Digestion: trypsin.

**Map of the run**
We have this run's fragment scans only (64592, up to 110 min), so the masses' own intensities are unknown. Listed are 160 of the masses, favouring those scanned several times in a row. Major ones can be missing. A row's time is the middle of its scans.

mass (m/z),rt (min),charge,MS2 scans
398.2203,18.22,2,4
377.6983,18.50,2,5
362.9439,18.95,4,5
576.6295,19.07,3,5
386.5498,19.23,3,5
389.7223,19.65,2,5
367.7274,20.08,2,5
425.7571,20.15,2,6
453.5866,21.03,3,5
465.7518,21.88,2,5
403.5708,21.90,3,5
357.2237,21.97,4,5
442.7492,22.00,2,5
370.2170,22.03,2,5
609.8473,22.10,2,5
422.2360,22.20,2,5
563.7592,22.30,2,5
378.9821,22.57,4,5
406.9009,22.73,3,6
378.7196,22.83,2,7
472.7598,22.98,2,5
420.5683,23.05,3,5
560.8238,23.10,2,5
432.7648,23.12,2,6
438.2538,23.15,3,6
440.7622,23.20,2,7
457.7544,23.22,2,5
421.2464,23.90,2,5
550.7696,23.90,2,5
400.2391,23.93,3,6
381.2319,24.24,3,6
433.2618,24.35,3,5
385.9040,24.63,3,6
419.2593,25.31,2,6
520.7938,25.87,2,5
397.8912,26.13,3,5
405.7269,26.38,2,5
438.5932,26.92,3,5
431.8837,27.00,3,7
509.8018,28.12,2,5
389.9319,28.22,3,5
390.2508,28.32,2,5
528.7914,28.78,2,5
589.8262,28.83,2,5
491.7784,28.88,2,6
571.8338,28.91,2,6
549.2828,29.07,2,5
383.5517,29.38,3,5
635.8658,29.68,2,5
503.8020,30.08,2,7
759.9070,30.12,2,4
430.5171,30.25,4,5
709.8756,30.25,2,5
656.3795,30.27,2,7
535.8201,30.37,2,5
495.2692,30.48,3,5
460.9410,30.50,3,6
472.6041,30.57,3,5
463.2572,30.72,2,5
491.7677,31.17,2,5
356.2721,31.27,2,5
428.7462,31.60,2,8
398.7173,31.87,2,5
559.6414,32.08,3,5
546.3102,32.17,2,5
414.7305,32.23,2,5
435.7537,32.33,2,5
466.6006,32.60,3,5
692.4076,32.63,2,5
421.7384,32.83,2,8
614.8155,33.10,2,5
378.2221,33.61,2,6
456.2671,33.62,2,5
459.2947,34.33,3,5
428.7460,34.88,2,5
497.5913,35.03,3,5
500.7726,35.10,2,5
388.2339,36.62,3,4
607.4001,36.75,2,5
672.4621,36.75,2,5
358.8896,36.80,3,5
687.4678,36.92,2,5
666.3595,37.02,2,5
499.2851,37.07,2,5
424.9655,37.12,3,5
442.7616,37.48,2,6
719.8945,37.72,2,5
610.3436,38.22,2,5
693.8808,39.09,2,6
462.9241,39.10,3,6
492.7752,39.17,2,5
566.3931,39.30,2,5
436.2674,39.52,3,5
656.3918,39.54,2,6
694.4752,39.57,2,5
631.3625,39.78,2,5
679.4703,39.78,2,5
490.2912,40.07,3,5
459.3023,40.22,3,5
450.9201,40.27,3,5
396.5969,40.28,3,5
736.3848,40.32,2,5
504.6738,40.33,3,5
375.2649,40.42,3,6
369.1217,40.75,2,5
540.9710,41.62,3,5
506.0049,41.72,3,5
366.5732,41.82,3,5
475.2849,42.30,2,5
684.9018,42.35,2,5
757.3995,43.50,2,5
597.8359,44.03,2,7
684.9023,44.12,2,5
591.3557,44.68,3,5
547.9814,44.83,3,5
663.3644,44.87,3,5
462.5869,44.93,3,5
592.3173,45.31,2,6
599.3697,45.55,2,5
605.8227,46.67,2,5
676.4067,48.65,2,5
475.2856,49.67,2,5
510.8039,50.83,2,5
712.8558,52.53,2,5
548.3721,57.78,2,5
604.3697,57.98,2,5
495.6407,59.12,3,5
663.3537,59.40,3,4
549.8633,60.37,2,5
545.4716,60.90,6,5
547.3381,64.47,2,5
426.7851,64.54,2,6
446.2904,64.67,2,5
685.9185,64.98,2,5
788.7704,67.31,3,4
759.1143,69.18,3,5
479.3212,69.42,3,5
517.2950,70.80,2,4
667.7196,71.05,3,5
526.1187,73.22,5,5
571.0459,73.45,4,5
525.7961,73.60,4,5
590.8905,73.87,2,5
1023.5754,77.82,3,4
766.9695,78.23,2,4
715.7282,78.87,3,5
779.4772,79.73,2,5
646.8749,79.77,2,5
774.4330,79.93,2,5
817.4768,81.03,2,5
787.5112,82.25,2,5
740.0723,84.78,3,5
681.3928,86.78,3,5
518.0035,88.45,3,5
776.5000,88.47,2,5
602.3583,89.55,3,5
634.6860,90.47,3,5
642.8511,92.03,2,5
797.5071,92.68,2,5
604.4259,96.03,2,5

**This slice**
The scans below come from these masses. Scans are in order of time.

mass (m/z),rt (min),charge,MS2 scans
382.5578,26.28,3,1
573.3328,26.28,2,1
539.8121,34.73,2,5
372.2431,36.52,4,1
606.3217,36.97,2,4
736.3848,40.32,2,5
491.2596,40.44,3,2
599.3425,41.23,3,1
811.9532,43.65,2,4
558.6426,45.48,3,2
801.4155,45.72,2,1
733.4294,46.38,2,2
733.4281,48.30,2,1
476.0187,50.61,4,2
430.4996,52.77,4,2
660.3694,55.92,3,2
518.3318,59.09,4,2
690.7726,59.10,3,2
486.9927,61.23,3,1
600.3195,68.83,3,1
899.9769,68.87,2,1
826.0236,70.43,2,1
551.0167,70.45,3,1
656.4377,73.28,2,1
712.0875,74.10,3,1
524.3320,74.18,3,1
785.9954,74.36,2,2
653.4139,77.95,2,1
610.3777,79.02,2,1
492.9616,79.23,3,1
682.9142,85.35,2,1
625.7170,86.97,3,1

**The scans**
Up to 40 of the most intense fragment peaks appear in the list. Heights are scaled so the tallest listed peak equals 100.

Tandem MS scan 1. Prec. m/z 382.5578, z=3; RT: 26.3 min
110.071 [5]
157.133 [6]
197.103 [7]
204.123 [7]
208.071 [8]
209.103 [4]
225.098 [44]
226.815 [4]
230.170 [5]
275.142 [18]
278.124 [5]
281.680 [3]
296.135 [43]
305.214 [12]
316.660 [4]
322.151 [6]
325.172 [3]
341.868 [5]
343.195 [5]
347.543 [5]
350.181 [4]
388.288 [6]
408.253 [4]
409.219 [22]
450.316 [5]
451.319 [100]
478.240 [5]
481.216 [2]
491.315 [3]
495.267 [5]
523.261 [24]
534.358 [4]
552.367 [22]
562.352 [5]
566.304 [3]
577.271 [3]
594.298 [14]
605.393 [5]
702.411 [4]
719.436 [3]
Likeliest peptide: SHALNATK[TMTpro] 0.99
Interpreted peaks:
451.32 y1
552.37 y2
225.10 b2
296.14 b3
409.22 b4
523.26 b5
594.30 b6
534.36 y2-H2O
605.39 y3-H2O
719.44 y4-H2O
278.12 b3-H2O
577.27 b6-NH3
197.10 a2
495.27 a5
566.30 a6
209.10 HA internal
110.07 Imm-H
305.21 tag ion

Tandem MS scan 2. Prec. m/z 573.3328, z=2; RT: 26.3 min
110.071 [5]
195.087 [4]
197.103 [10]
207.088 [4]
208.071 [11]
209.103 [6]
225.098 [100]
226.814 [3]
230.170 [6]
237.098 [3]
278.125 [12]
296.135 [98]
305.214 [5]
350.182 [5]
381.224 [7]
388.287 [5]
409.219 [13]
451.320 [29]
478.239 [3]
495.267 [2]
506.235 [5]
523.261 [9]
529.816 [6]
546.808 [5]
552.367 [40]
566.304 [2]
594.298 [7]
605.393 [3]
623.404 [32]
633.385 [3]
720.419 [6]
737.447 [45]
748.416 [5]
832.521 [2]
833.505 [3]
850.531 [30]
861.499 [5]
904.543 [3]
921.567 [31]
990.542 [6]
Same neutral mass as scan 1, at another charge and at about the same time. Recurring here: that scan's b2, b3, b4, b5, b6, y1 and y2.
Likeliest peptide: SHALNATK[TMTpro] 0.99
Interpreted peaks:
451.32 y1
552.37 y2
623.40 y3
737.45 y4
850.53 y5
921.57 y6
529.82 y7^2
225.10 b2
296.14 b3
409.22 b4
523.26 b5
594.30 b6
605.39 y3-H2O
720.42 y4-NH3
832.52 y5-H2O
833.51 y5-NH3
904.54 y6-NH3
207.09 b2-H2O
278.13 b3-H2O
506.24 b5-NH3
197.10 a2
381.22 a4
495.27 a5
566.30 a6
209.10 HA internal
110.07 Imm-H
305.21 tag ion

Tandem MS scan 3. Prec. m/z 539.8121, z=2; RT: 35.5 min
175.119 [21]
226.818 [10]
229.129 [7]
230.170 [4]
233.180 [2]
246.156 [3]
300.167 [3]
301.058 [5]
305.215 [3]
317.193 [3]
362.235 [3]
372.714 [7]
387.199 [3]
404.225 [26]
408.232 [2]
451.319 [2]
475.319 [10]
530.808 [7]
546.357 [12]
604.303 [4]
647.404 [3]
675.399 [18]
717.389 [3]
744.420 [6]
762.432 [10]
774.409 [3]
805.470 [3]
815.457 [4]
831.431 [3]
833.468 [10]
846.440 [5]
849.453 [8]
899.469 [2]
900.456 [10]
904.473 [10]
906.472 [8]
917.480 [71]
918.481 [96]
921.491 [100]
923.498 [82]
Likeliest peptide: [TMTpro]-GLAESAAR 0.99
Interpreted peaks:
175.12 y1
246.16 y2
317.19 y3
404.23 y4
604.30 y6
717.39 y7
362.24 b1
475.32 b2
546.36 b3
675.40 b4
762.43 b5
833.47 b6
229.13 y2-NH3
300.17 y3-NH3
387.20 y4-NH3
744.42 b5-H2O
815.46 b6-H2O
647.40 a4
805.47 a6
530.81 p-H2O^2
305.22 tag ion

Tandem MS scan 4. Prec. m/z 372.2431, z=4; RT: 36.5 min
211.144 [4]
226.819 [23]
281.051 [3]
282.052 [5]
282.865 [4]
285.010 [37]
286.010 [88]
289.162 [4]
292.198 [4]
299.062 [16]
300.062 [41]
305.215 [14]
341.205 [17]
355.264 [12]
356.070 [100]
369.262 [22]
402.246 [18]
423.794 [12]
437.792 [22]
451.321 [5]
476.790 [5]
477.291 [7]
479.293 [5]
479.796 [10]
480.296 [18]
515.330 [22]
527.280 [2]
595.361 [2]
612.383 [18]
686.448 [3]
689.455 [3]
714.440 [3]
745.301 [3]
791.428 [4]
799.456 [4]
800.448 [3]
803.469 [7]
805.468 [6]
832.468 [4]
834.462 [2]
Likeliest peptide: [TMTpro]-K[TMTpro]HPLLNR 0.85
Interpreted peaks:
289.16 y2
402.25 y3
515.33 y4
612.38 y5
369.26 b1^2
437.79 b2^2
292.20 b2^3
595.36 y5-NH3
305.22 tag ion

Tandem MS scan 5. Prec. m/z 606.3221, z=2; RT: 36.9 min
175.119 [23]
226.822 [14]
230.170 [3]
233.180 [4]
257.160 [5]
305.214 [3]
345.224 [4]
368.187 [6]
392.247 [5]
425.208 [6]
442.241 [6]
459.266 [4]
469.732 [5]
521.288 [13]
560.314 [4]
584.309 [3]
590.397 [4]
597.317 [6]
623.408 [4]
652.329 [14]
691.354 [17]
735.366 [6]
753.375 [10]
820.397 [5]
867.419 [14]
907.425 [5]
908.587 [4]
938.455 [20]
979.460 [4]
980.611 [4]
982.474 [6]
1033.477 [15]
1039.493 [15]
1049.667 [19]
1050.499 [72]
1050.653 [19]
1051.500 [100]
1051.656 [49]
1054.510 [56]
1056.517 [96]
Likeliest peptide: [TMTpro]-SEMTNAVR 0.99
Interpreted peaks:
175.12 y1
345.22 y3
459.27 y4
560.31 y5
691.35 y6
820.40 y7
392.25 b1
521.29 b2
652.33 b3
753.38 b4
867.42 b5
938.46 b6
257.16 y2-NH3
442.24 y4-NH3
735.37 b4-H2O
597.32 p-H2O^2
305.21 tag ion

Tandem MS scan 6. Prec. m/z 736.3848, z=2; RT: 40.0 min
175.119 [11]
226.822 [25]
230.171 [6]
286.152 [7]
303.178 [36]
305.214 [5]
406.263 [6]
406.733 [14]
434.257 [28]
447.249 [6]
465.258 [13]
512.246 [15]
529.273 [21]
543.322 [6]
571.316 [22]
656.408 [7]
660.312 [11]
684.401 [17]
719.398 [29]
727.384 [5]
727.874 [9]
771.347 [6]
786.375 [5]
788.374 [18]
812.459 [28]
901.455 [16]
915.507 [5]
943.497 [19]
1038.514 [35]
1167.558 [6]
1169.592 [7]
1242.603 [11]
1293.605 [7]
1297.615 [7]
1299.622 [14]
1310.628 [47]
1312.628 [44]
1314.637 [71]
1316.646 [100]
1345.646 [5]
Likeliest peptide: [TMTpro]-EHLQMPEQR 0.99
Interpreted peaks:
175.12 y1
303.18 y2
529.27 y4
660.31 y5
788.37 y6
901.46 y7
1038.51 y8
434.26 b1
571.32 b2
684.40 b3
812.46 b4
406.73 b4^2
943.50 b5
1169.59 b7
286.15 y2-NH3
512.25 y4-NH3
771.35 y6-NH3
406.26 a1
543.32 a2
656.41 a3
915.51 a5
727.38 p-H2O^2
727.87 p-NH3^2
305.21 tag ion

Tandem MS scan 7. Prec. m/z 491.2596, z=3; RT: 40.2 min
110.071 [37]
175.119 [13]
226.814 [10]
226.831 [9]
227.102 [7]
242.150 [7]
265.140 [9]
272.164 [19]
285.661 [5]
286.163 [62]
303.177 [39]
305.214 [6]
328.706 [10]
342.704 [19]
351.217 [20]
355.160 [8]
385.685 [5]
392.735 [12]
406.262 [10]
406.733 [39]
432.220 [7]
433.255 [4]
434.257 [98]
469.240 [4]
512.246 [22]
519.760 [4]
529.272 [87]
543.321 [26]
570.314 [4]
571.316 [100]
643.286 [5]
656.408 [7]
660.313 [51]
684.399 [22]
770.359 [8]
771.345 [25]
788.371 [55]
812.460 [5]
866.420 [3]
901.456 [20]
Same neutral mass as scan 6, at another charge and at about the same time. Recurring here: that scan's b4, b4^2, y1, y2, y4, y5, y6 and y7.
Likeliest peptide: [TMTpro]-EHLQMPEQR 0.99
Interpreted peaks:
175.12 y1
303.18 y2
432.22 y3
529.27 y4
265.14 y4^2
660.31 y5
788.37 y6
901.46 y7
519.76 y8^2
434.26 b1
571.32 b2
286.16 b2^2
684.40 b3
342.70 b3^2
812.46 b4
406.73 b4^2
512.25 y4-NH3
643.29 y5-NH3
770.36 y6-H2O
771.35 y6-NH3
385.69 y6-H2O^2
406.26 a1
543.32 a2
656.41 a3
227.10 PE internal
242.15 LQ internal
355.16 PEQ internal
110.07 Imm-H
305.21 tag ion

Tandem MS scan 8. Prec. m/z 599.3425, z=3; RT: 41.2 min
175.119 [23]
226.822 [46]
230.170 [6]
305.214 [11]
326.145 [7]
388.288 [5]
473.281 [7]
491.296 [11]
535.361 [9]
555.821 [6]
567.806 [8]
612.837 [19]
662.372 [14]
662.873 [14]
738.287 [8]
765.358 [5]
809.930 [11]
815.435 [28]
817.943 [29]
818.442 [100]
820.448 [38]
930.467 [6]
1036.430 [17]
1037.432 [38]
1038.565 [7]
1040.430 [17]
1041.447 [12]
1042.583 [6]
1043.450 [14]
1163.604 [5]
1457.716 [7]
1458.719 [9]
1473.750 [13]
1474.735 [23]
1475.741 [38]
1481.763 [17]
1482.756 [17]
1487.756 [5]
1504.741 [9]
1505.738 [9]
Likeliest peptide: [TMTpro]-K[TMTpro]EDENVIGQR 0.99
Interpreted peaks:
175.12 y1
473.28 y4
815.44 y7
930.47 y8
491.30 b3^2
555.82 b4^2
612.84 b5^2
662.37 b6^2
305.21 tag ion
662.87 b6^2 isotope

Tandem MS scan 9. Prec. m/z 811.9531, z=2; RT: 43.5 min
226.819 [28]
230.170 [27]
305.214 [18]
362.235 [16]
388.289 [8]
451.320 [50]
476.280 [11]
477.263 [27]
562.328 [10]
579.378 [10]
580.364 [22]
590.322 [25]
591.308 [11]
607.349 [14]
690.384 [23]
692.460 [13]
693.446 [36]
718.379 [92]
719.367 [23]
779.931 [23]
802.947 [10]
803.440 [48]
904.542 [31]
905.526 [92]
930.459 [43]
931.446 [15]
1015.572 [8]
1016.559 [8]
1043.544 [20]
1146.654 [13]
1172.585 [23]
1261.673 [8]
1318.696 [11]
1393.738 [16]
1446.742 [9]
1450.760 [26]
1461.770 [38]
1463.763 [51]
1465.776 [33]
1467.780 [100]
Likeliest peptide: [TMTpro]-GNNQPDIQ[Deamidated]K[TMTpro] 0.99
Interpreted peaks:
451.32 y1
580.36 y2
693.45 y3
905.53 y5
1261.67 y8
362.24 b1
476.28 b2
590.32 b3
718.38 b4
930.46 b6
1043.54 b7
1172.59 b8
1015.57 y6-H2O
1016.56 y6-NH3
562.33 a3
690.38 a4
802.95 p-H2O^2
803.44 p-NH3^2
305.21 tag ion

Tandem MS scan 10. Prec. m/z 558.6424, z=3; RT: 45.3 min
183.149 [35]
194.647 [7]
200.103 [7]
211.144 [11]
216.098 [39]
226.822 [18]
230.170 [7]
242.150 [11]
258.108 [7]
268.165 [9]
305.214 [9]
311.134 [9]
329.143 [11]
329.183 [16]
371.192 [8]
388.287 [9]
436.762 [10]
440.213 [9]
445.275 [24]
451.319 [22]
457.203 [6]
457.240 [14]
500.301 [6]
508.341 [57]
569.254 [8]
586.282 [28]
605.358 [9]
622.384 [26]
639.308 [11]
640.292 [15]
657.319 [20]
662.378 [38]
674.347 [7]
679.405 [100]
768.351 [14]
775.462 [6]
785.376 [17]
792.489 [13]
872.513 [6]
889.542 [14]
Likeliest peptide: TNLQEAQPLGNGK[TMTpro] 0.99
Interpreted peaks:
451.32 y1
508.34 y2
622.38 y3
679.41 y4
792.49 y5
889.54 y6
445.28 y6^2
216.10 b2
329.18 b3
457.24 b4
586.28 b5
657.32 b6
785.38 b7
605.36 y3-NH3
662.38 y4-NH3
775.46 y5-NH3
872.51 y6-NH3
436.76 y6-NH3^2
440.21 b4-NH3
569.25 b5-NH3
639.31 b6-H2O
640.29 b6-NH3
768.35 b7-NH3
183.15 PL-CO internal
200.10 AQ internal
211.14 PL internal
242.15 LQ internal
258.11 QE internal
268.17 PLG internal
311.13 QEA-H2O internal
329.14 QEA internal
371.19 LQE internal
457.20 QEAQ internal
305.21 tag ion

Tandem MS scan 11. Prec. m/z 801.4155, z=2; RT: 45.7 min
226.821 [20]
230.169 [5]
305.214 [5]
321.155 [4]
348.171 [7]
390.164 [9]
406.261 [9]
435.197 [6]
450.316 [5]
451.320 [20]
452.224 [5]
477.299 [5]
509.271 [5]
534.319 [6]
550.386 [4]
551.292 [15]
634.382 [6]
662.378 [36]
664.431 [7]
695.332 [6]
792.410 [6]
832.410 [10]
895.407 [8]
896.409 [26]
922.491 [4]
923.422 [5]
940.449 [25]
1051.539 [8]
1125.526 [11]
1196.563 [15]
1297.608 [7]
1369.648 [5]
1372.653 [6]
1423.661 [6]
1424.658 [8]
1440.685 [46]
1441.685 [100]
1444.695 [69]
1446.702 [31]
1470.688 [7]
Likeliest peptide: [TMTpro]-TAGQPYEVNYR 0.99
Interpreted peaks:
452.22 y3
551.29 y4
940.45 y7
1125.53 y9
1196.56 y10
406.26 b1
477.30 b2
534.32 b3
662.38 b4
922.49 b6
1051.54 b7
321.16 y2-NH3
435.20 y3-NH3
923.42 y7-NH3
634.38 a4
792.41 p-H2O^2
390.16 PYE internal
305.21 tag ion

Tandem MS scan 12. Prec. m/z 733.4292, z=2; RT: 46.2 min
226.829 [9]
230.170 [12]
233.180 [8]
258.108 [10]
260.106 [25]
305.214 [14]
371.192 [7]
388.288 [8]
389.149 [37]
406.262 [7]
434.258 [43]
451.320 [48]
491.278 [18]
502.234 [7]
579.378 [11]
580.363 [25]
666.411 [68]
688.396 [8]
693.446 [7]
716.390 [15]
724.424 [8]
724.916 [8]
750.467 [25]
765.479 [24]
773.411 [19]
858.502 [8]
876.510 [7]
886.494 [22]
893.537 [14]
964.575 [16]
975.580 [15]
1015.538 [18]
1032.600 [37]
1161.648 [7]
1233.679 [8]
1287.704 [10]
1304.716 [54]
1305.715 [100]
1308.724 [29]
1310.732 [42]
Likeliest peptide: [TMTpro]-EGPQGIEK[TMTpro] 0.99
Interpreted peaks:
451.32 y1
580.36 y2
693.45 y3
750.47 y4
975.58 y6
1032.60 y7
434.26 b1
491.28 b2
716.39 b4
773.41 b5
886.49 b6
1015.54 b7
406.26 a1
688.40 a4
858.50 a6
724.42 p-H2O^2
724.92 p-NH3^2
305.21 tag ion

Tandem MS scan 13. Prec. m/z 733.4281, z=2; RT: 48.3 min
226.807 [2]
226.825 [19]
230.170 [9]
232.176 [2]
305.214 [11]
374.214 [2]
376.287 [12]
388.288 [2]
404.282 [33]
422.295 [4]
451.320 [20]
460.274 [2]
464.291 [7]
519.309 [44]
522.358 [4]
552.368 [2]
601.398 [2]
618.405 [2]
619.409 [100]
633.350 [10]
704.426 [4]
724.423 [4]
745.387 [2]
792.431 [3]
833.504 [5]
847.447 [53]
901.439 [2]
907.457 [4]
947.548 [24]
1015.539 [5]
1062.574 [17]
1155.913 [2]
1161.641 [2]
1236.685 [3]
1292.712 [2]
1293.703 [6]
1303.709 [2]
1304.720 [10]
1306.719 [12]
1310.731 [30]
Likeliest peptide: [TMTpro]-VN[Deamidated]NVDPAK[TMTpro] 0.99
Interpreted peaks:
451.32 y1
522.36 y2
619.41 y3
833.50 y5
947.55 y6
1062.57 y7
404.28 b1
519.31 b2
633.35 b3
847.45 b5
1015.54 b7
601.40 y3-H2O
376.29 a1
724.42 p-H2O^2
305.21 tag ion

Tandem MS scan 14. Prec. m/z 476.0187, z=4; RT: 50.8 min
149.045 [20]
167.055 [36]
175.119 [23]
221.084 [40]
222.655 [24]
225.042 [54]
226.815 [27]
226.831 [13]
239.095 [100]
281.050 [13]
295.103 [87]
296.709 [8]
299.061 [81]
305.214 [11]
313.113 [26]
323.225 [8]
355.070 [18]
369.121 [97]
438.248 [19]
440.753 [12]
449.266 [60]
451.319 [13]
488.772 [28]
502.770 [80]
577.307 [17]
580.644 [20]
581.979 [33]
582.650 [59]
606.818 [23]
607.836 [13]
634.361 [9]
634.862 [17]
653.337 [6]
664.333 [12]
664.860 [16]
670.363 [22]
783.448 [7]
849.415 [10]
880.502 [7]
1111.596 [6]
Likeliest peptide: [TMTpro]-LRDGEEPLNELRR 0.99
Interpreted peaks:
175.12 y1
222.66 y3^2
449.27 y7^2
606.82 y10^2
664.33 y11^2
438.25 b5^2
502.77 b6^2
607.84 b8^2
664.86 b9^2
670.36 y5-NH3
783.45 y6-NH3
880.50 y7-NH3
440.75 y7-NH3^2
305.21 tag ion

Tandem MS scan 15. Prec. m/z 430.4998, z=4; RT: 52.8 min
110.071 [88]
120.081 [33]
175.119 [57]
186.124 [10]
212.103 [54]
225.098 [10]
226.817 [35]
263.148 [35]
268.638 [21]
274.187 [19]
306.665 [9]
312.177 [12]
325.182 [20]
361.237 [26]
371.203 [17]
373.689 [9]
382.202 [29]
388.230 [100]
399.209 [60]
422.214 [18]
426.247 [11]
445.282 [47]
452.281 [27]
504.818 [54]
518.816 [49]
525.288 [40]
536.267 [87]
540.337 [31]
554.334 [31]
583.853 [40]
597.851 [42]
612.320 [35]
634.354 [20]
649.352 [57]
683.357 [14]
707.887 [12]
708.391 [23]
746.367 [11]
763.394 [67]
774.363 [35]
Likeliest peptide: [TMTpro]-FIRPAFASHNVR 0.99
Interpreted peaks:
175.12 y1
274.19 y2
388.23 y3
525.29 y4
263.15 y4^2
612.32 y5
306.67 y5^2
683.36 y6
634.35 y11^2
452.28 b1
361.24 b3^2
445.28 b5^2
518.82 b6^2
554.33 b7^2
597.85 b8^2
371.20 y3-NH3
426.25 p-NH3^4
225.10 SH internal
110.07 Imm-H
120.08 Imm-F

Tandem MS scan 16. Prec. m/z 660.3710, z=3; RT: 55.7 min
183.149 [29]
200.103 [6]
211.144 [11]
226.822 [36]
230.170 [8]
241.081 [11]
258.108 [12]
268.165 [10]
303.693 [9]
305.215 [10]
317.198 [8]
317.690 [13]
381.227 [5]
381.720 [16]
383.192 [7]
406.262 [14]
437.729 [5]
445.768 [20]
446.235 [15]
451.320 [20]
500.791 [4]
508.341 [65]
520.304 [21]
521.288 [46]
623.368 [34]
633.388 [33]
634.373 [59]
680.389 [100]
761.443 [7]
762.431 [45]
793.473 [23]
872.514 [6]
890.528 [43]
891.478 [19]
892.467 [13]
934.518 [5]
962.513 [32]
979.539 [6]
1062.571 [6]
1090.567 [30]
Likeliest peptide: [TMTpro]-TNLQEAQPLGN[Deamidated]GK[TMTpro] 0.99
Interpreted peaks:
451.32 y1
508.34 y2
623.37 y3
680.39 y4
793.47 y5
890.53 y6
445.77 y6^2
406.26 b1
520.30 b2
633.39 b3
761.44 b4
183.15 PL-CO internal
200.10 AQ internal
211.14 PL internal
258.11 QE internal
268.17 PLG internal
383.19 PLGN[Deamidated] internal
305.22 tag ion

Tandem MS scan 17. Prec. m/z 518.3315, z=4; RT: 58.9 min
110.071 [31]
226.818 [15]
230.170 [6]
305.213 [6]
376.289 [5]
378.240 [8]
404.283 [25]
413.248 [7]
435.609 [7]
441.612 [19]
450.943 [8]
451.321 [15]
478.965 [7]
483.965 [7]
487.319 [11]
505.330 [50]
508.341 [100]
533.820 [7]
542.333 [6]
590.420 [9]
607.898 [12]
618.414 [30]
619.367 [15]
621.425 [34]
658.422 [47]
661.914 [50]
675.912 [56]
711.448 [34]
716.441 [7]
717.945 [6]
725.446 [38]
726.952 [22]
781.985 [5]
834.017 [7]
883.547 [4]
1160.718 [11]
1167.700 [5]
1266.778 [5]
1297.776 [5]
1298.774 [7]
Likeliest peptide: [TMTpro]-VTIHTARPGIVIGK[TMTpro] 0.99
Interpreted peaks:
451.32 y1
508.34 y2
621.43 y3
607.90 y9^2
658.42 y10^2
726.95 y11^2
834.02 y13^2
404.28 b1
505.33 b2
618.41 b3
378.24 b4^2
542.33 b7^2
619.37 b9^2
413.25 b9^3
675.91 b10^2
450.94 b10^3
725.45 b11^2
483.97 b11^3
781.99 b12^2
717.95 y11-H2O^2
487.32 b2-H2O
533.82 b7-NH3^2
716.44 b11-H2O^2
376.29 a1
590.42 a3
110.07 Imm-H
305.21 tag ion

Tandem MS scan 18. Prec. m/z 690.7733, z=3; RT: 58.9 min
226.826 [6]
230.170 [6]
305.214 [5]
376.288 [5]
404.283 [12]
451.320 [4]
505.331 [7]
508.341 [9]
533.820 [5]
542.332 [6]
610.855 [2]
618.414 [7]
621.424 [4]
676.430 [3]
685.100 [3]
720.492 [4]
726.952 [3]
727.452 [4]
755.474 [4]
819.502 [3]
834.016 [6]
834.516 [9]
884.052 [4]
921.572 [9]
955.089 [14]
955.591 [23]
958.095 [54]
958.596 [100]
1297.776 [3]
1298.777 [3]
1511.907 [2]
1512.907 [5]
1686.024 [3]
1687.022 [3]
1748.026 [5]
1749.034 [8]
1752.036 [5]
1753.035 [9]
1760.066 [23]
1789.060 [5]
Same neutral mass as scan 17, at another charge and at about the same time. Shared peaks include that scan's b2, b3, b7^2, y1, y2, y3, y11^2 and y13^2.
Likeliest peptide: [TMTpro]-VTIHTARPGIVIGK[TMTpro] 0.99
Interpreted peaks:
451.32 y1
508.34 y2
621.42 y3
720.49 y4
726.95 y11^2
834.02 y13^2
404.28 b1
505.33 b2
618.41 b3
755.47 b4
542.33 b7^2
533.82 b7-NH3^2
610.86 b9-NH3^2
376.29 a1
685.10 p-NH3^3
305.21 tag ion
727.45 y11^2 isotope
834.52 y13^2 isotope

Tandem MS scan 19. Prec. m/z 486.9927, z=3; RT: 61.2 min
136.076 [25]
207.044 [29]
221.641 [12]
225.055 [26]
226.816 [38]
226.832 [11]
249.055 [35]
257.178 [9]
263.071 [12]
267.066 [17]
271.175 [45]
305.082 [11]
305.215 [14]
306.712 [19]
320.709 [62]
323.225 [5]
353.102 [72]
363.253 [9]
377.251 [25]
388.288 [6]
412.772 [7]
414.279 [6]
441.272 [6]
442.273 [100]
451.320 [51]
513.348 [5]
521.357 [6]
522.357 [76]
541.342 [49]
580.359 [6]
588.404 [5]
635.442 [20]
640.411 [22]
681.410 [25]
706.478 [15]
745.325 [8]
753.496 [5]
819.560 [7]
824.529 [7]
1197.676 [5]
Likeliest peptide: [TMTpro]-HVVLAIAK[TMTpro] 0.99
Interpreted peaks:
451.32 y1
522.36 y2
635.44 y3
706.48 y4
819.56 y5
442.27 b1
221.64 b1^2
541.34 b2
271.18 b2^2
640.41 b3
320.71 b3^2
753.50 b4
377.25 b4^2
824.53 b5
412.77 b5^2
414.28 a1
513.35 a2
305.22 tag ion

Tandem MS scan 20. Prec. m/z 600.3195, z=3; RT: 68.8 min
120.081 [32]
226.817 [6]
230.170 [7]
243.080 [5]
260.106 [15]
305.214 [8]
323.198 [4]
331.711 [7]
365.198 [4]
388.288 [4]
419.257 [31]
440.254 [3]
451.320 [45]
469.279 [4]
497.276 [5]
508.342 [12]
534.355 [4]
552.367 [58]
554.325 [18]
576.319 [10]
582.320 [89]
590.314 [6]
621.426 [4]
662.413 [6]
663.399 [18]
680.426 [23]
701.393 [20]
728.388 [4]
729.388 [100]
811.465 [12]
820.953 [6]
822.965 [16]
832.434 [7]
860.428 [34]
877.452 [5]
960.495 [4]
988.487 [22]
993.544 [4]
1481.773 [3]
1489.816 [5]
Likeliest peptide: [TMTpro]-NYFMQMQTK[TMTpro] 0.99
Interpreted peaks:
451.32 y1
552.37 y2
680.43 y3
811.47 y4
419.26 b1
582.32 b2
729.39 b3
860.43 b4
988.49 b5
534.36 y2-H2O
662.41 y3-H2O
663.40 y3-NH3
331.71 y3-H2O^2
554.33 a2
701.39 a3
832.43 a4
960.50 a5
260.11 MQ internal
120.08 Imm-F
305.21 tag ion

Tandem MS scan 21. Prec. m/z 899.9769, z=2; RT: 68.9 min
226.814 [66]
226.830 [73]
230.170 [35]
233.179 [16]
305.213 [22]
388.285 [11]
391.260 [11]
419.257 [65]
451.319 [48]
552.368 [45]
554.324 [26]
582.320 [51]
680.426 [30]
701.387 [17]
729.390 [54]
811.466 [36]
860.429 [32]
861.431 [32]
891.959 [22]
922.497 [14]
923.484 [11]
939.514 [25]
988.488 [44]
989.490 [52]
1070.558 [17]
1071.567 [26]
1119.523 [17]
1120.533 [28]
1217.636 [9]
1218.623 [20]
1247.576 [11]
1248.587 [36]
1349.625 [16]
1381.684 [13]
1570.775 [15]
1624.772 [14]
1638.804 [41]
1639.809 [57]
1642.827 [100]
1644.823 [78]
Same neutral mass as scan 20, in a different charge state and at about the same time. Recurring here: that scan's b2, b3, b4, b5, y1, y2, y3 and y4.
Likeliest peptide: [TMTpro]-NYFMQMQTK[TMTpro] 0.99
Interpreted peaks:
451.32 y1
552.37 y2
680.43 y3
811.47 y4
1070.56 y6
1217.64 y7
419.26 b1
582.32 b2
729.39 b3
860.43 b4
988.49 b5
1119.52 b6
1247.58 b7
922.50 y5-NH3
391.26 a1
554.32 a2
701.39 a3
305.21 tag ion
861.43 b4 isotope
989.49 b5 isotope

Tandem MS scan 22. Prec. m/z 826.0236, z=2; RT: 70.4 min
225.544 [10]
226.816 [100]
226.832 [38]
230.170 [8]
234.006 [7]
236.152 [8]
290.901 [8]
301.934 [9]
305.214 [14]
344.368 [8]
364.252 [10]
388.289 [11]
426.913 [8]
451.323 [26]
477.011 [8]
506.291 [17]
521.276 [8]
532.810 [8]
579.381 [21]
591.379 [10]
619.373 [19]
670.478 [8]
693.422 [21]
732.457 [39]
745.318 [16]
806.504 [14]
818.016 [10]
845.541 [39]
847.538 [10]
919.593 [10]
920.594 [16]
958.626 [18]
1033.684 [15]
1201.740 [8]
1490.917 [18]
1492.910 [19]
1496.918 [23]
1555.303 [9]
Likeliest peptide: [TMTpro]-SNILIINGAK[TMTpro] 0.99
Interpreted peaks:
451.32 y1
579.38 y3
693.42 y4
806.50 y5
919.59 y6
506.29 b2
619.37 b3
732.46 b4
845.54 b5
958.63 b6
364.25 a1
591.38 a3
305.21 tag ion

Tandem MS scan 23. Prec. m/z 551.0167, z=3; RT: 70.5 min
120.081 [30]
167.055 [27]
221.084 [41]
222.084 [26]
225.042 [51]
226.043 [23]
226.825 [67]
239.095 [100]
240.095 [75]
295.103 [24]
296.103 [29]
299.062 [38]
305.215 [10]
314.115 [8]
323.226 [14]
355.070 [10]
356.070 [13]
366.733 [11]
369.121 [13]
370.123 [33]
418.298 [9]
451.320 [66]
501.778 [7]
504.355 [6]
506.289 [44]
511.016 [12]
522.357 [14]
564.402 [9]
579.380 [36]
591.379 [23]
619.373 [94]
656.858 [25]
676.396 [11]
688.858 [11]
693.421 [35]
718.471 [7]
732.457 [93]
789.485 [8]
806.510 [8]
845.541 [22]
Same neutral mass as scan 22, at another charge and at about the same time. The peaks in common include that scan's b2, b3, b4, b5, y1, y3, y4 and y5.
Likeliest peptide: [TMTpro]-SNILIINGAK[TMTpro] 0.99
Interpreted peaks:
451.32 y1
522.36 y2
579.38 y3
693.42 y4
806.51 y5
506.29 b2
619.37 b3
732.46 b4
845.54 b5
676.40 y4-NH3
789.49 y5-NH3
591.38 a3
305.22 tag ion

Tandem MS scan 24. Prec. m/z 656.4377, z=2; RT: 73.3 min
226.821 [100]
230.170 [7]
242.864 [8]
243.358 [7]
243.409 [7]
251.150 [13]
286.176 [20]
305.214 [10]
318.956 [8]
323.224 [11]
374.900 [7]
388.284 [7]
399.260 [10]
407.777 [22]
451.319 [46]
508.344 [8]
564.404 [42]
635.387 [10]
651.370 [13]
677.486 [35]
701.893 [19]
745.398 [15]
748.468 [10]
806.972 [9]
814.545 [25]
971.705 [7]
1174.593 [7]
Likeliest peptide: TALLVHLLK[TMTpro] 0.99
Interpreted peaks:
451.32 y1
564.40 y2
677.49 y3
814.55 y4
407.78 y4^2
286.18 b3
399.26 b4
635.39 b6
748.47 b7
251.15 HL internal
305.21 tag ion

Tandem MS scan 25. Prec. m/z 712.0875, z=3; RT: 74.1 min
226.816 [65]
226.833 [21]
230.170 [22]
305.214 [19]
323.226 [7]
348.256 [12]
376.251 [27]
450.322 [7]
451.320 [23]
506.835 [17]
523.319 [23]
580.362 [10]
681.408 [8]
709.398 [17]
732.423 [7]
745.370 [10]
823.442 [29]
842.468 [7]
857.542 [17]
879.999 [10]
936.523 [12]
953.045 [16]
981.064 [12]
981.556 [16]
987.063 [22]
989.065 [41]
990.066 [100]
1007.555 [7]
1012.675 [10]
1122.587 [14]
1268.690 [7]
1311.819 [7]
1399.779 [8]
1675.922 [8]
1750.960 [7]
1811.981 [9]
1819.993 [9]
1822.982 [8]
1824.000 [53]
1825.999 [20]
Likeliest peptide: [TMTpro]-AFWNIADK[TMTpro]EK[TMTpro] 0.99
Interpreted peaks:
451.32 y1
580.36 y2
1012.68 y3
506.84 y3^2
1311.82 y6
880.00 y9^2
376.25 b1
523.32 b2
709.40 b3
823.44 b4
936.52 b5
1007.56 b6
1122.59 b7
842.47 b9^2
348.26 a1
681.41 a3
305.21 tag ion

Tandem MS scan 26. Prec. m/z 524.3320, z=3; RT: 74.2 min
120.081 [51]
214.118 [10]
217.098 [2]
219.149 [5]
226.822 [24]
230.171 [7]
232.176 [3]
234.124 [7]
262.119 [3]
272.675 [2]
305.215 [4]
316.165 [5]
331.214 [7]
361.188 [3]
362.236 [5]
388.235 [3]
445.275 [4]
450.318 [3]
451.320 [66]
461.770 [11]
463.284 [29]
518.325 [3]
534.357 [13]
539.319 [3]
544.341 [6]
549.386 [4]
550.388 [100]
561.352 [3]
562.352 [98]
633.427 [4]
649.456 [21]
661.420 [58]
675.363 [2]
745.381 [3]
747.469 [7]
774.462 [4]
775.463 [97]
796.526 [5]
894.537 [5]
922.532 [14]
Likeliest peptide: [TMTpro]-GTVVNFVVK[TMTpro] 0.99
Interpreted peaks:
451.32 y1
550.39 y2
649.46 y3
796.53 y4
362.24 b1
463.28 b2
562.35 b3
661.42 b4
775.46 b5
922.53 b6
445.28 b2-H2O
544.34 b3-H2O
534.36 a3
633.43 a4
747.47 a5
894.54 a6
518.33 p-H2O^3
214.12 VN internal
234.12 NF-CO internal
262.12 NF internal
361.19 VNF internal
120.08 Imm-F
305.22 tag ion

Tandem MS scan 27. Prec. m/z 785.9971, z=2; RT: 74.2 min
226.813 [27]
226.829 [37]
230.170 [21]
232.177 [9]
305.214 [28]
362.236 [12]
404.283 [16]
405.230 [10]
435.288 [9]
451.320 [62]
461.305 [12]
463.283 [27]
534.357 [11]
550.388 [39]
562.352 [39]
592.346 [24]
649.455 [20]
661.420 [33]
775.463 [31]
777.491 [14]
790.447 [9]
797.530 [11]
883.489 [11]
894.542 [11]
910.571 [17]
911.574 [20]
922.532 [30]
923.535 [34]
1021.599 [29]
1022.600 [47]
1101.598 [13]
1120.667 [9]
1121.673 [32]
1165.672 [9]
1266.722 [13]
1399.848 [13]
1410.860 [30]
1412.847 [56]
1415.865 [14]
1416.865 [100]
Same neutral mass as scan 26, at another charge and at about the same time. Shared peaks include scan 26's b2, b3, b4, b5, b6, y1, y2 and y3.
Likeliest peptide: [TMTpro]-GTVVNFVVK[TMTpro] 0.99
Interpreted peaks:
451.32 y1
550.39 y2
649.46 y3
910.57 y5
362.24 b1
463.28 b2
562.35 b3
661.42 b4
775.46 b5
922.53 b6
1021.60 b7
1120.67 b8
435.29 a2
534.36 a3
894.54 a6
305.21 tag ion
911.57 y5 isotope
923.54 b6 isotope

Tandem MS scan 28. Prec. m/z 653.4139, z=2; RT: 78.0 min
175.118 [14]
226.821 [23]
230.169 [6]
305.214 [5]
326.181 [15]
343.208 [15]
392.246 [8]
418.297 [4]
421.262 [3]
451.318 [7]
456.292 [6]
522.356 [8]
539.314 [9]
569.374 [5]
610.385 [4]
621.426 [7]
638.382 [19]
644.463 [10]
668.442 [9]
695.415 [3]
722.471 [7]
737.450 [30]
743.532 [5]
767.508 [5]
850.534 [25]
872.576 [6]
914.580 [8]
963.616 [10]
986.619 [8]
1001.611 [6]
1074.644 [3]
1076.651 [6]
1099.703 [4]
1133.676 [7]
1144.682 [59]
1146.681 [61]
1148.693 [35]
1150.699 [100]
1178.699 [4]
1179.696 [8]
Likeliest peptide: [TMTpro]-SFVVIIPAR 0.99
Interpreted peaks:
175.12 y1
343.21 y3
456.29 y4
569.37 y5
668.44 y6
767.51 y7
914.58 y8
392.25 b1
539.31 b2
638.38 b3
737.45 b4
850.53 b5
963.62 b6
326.18 y3-NH3
610.39 a3
305.21 tag ion
Apparently also in the isolation window: [TMTpro]-ILLVENIHTVAK[TMTpro] [z=3] - y1 451.32, y2 522.36, y3 621.43, b3 644.46, y4 722.47, b4 743.53, b5 872.58, b6 986.62, b7 1099.70

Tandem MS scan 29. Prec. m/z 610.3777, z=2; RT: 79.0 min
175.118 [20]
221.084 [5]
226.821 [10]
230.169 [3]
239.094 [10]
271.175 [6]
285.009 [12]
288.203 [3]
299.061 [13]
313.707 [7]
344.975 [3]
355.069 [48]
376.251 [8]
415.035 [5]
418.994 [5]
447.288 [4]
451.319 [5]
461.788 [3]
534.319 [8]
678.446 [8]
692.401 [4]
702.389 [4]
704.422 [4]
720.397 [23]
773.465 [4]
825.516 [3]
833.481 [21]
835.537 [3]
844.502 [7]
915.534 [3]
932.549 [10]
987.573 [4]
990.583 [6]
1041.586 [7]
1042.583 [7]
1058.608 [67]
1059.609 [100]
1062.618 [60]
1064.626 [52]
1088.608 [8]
Likeliest peptide: [TMTpro]-AASWLVLR 0.99
Interpreted peaks:
175.12 y1
288.20 y2
773.47 y6
844.50 y7
376.25 b1
447.29 b2
534.32 b3
720.40 b4
833.48 b5
932.55 b6
271.18 y2-NH3
702.39 b4-H2O
692.40 a4

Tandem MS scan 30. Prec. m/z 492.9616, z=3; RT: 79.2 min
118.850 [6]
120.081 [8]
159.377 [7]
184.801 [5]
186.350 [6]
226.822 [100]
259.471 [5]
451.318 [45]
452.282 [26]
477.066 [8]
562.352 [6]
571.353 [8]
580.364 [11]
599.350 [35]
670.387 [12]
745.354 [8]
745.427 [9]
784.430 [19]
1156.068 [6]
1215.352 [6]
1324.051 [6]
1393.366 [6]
Likeliest peptide: [TMTpro]-FFANLEK[TMTpro] 0.99
Interpreted peaks:
451.32 y1
580.36 y2
452.28 b1
599.35 b2
670.39 b3
784.43 b4
562.35 y2-H2O
571.35 a2
120.08 Imm-F

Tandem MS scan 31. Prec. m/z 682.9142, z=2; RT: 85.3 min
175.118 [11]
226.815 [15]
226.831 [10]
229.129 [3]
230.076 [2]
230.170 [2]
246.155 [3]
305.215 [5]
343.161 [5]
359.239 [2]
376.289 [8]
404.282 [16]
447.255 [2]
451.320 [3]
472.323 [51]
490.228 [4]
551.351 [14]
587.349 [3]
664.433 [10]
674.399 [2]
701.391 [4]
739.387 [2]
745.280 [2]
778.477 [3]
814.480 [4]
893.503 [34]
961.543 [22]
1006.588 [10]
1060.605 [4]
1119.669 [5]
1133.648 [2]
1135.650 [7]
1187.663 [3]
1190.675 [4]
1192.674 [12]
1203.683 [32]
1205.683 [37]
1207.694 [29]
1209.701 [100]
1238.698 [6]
Likeliest peptide: [TMTpro]-VFINDLLAR 0.99
Interpreted peaks:
175.12 y1
246.16 y2
359.24 y3
472.32 y4
587.35 y5
701.39 y6
814.48 y7
961.54 y8
404.28 b1
551.35 b2
664.43 b3
778.48 b4
893.50 b5
1006.59 b6
1119.67 b7
229.13 y2-NH3
376.29 a1
674.40 p-NH3^2
230.08 ND internal
343.16 IND internal
490.23 FIND internal
305.22 tag ion

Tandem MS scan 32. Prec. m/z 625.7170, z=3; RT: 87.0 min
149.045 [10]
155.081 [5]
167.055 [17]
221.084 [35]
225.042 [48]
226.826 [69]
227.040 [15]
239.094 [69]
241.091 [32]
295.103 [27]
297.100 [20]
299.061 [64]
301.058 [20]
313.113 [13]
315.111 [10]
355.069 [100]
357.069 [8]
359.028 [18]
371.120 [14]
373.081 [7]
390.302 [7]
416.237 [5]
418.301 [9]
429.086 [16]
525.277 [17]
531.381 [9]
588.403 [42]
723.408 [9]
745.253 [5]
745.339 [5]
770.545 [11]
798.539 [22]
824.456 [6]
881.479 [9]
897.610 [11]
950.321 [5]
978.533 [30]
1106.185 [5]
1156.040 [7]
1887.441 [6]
Likeliest peptide: [TMTpro]-LLGPIVPGTVVPN[Ammonia-loss]GVR 0.70
Interpreted peaks:
525.28 y5
723.41 y7
824.46 y8
881.48 y9
978.53 y10
418.30 b1
531.38 b2
588.40 b3
798.54 b5
897.61 b6
390.30 a1
770.55 a5

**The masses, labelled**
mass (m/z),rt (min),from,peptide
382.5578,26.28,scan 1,SHALNATK[TMTpro]
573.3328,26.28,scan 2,SHALNATK[TMTpro]
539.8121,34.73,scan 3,[TMTpro]-GLAESAAR
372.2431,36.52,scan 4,[TMTpro]-K[TMTpro]HPLLNR
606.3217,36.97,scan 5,[TMTpro]-SEMTNAVR
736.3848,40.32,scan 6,[TMTpro]-EHLQMPEQR
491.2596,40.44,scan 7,[TMTpro]-EHLQMPEQR
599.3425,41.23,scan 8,[TMTpro]-K[TMTpro]EDENVIGQR
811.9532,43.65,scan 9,[TMTpro]-GNNQPDIQ[Deamidated]K[TMTpro]
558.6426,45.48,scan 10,TNLQEAQPLGNGK[TMTpro]
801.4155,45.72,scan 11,[TMTpro]-TAGQPYEVNYR
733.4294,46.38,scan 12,[TMTpro]-EGPQGIEK[TMTpro]
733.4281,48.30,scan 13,[TMTpro]-VN[Deamidated]NVDPAK[TMTpro]
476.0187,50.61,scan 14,[TMTpro]-LRDGEEPLNELRR
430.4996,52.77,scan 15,[TMTpro]-FIRPAFASHNVR
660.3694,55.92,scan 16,[TMTpro]-TNLQEAQPLGN[Deamidated]GK[TMTpro]
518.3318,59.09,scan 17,[TMTpro]-VTIHTARPGIVIGK[TMTpro]
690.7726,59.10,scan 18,[TMTpro]-VTIHTARPGIVIGK[TMTpro]
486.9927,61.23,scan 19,[TMTpro]-HVVLAIAK[TMTpro]
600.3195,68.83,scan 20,[TMTpro]-NYFMQMQTK[TMTpro]
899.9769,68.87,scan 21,[TMTpro]-NYFMQMQTK[TMTpro]
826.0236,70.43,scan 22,[TMTpro]-SNILIINGAK[TMTpro]
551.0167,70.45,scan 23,[TMTpro]-SNILIINGAK[TMTpro]
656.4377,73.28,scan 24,TALLVHLLK[TMTpro]
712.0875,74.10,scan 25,[TMTpro]-AFWNIADK[TMTpro]EK[TMTpro]
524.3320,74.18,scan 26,[TMTpro]-GTVVNFVVK[TMTpro]
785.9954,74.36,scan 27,[TMTpro]-GTVVNFVVK[TMTpro]
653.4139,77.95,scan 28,[TMTpro]-SFVVIIPAR
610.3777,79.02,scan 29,[TMTpro]-AASWLVLR
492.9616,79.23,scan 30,[TMTpro]-FFANLEK[TMTpro]
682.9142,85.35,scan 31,[TMTpro]-VFINDLLAR
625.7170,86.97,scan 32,[TMTpro]-LLGPIVPGTVVPN[Ammonia-loss]GVR (uncertain)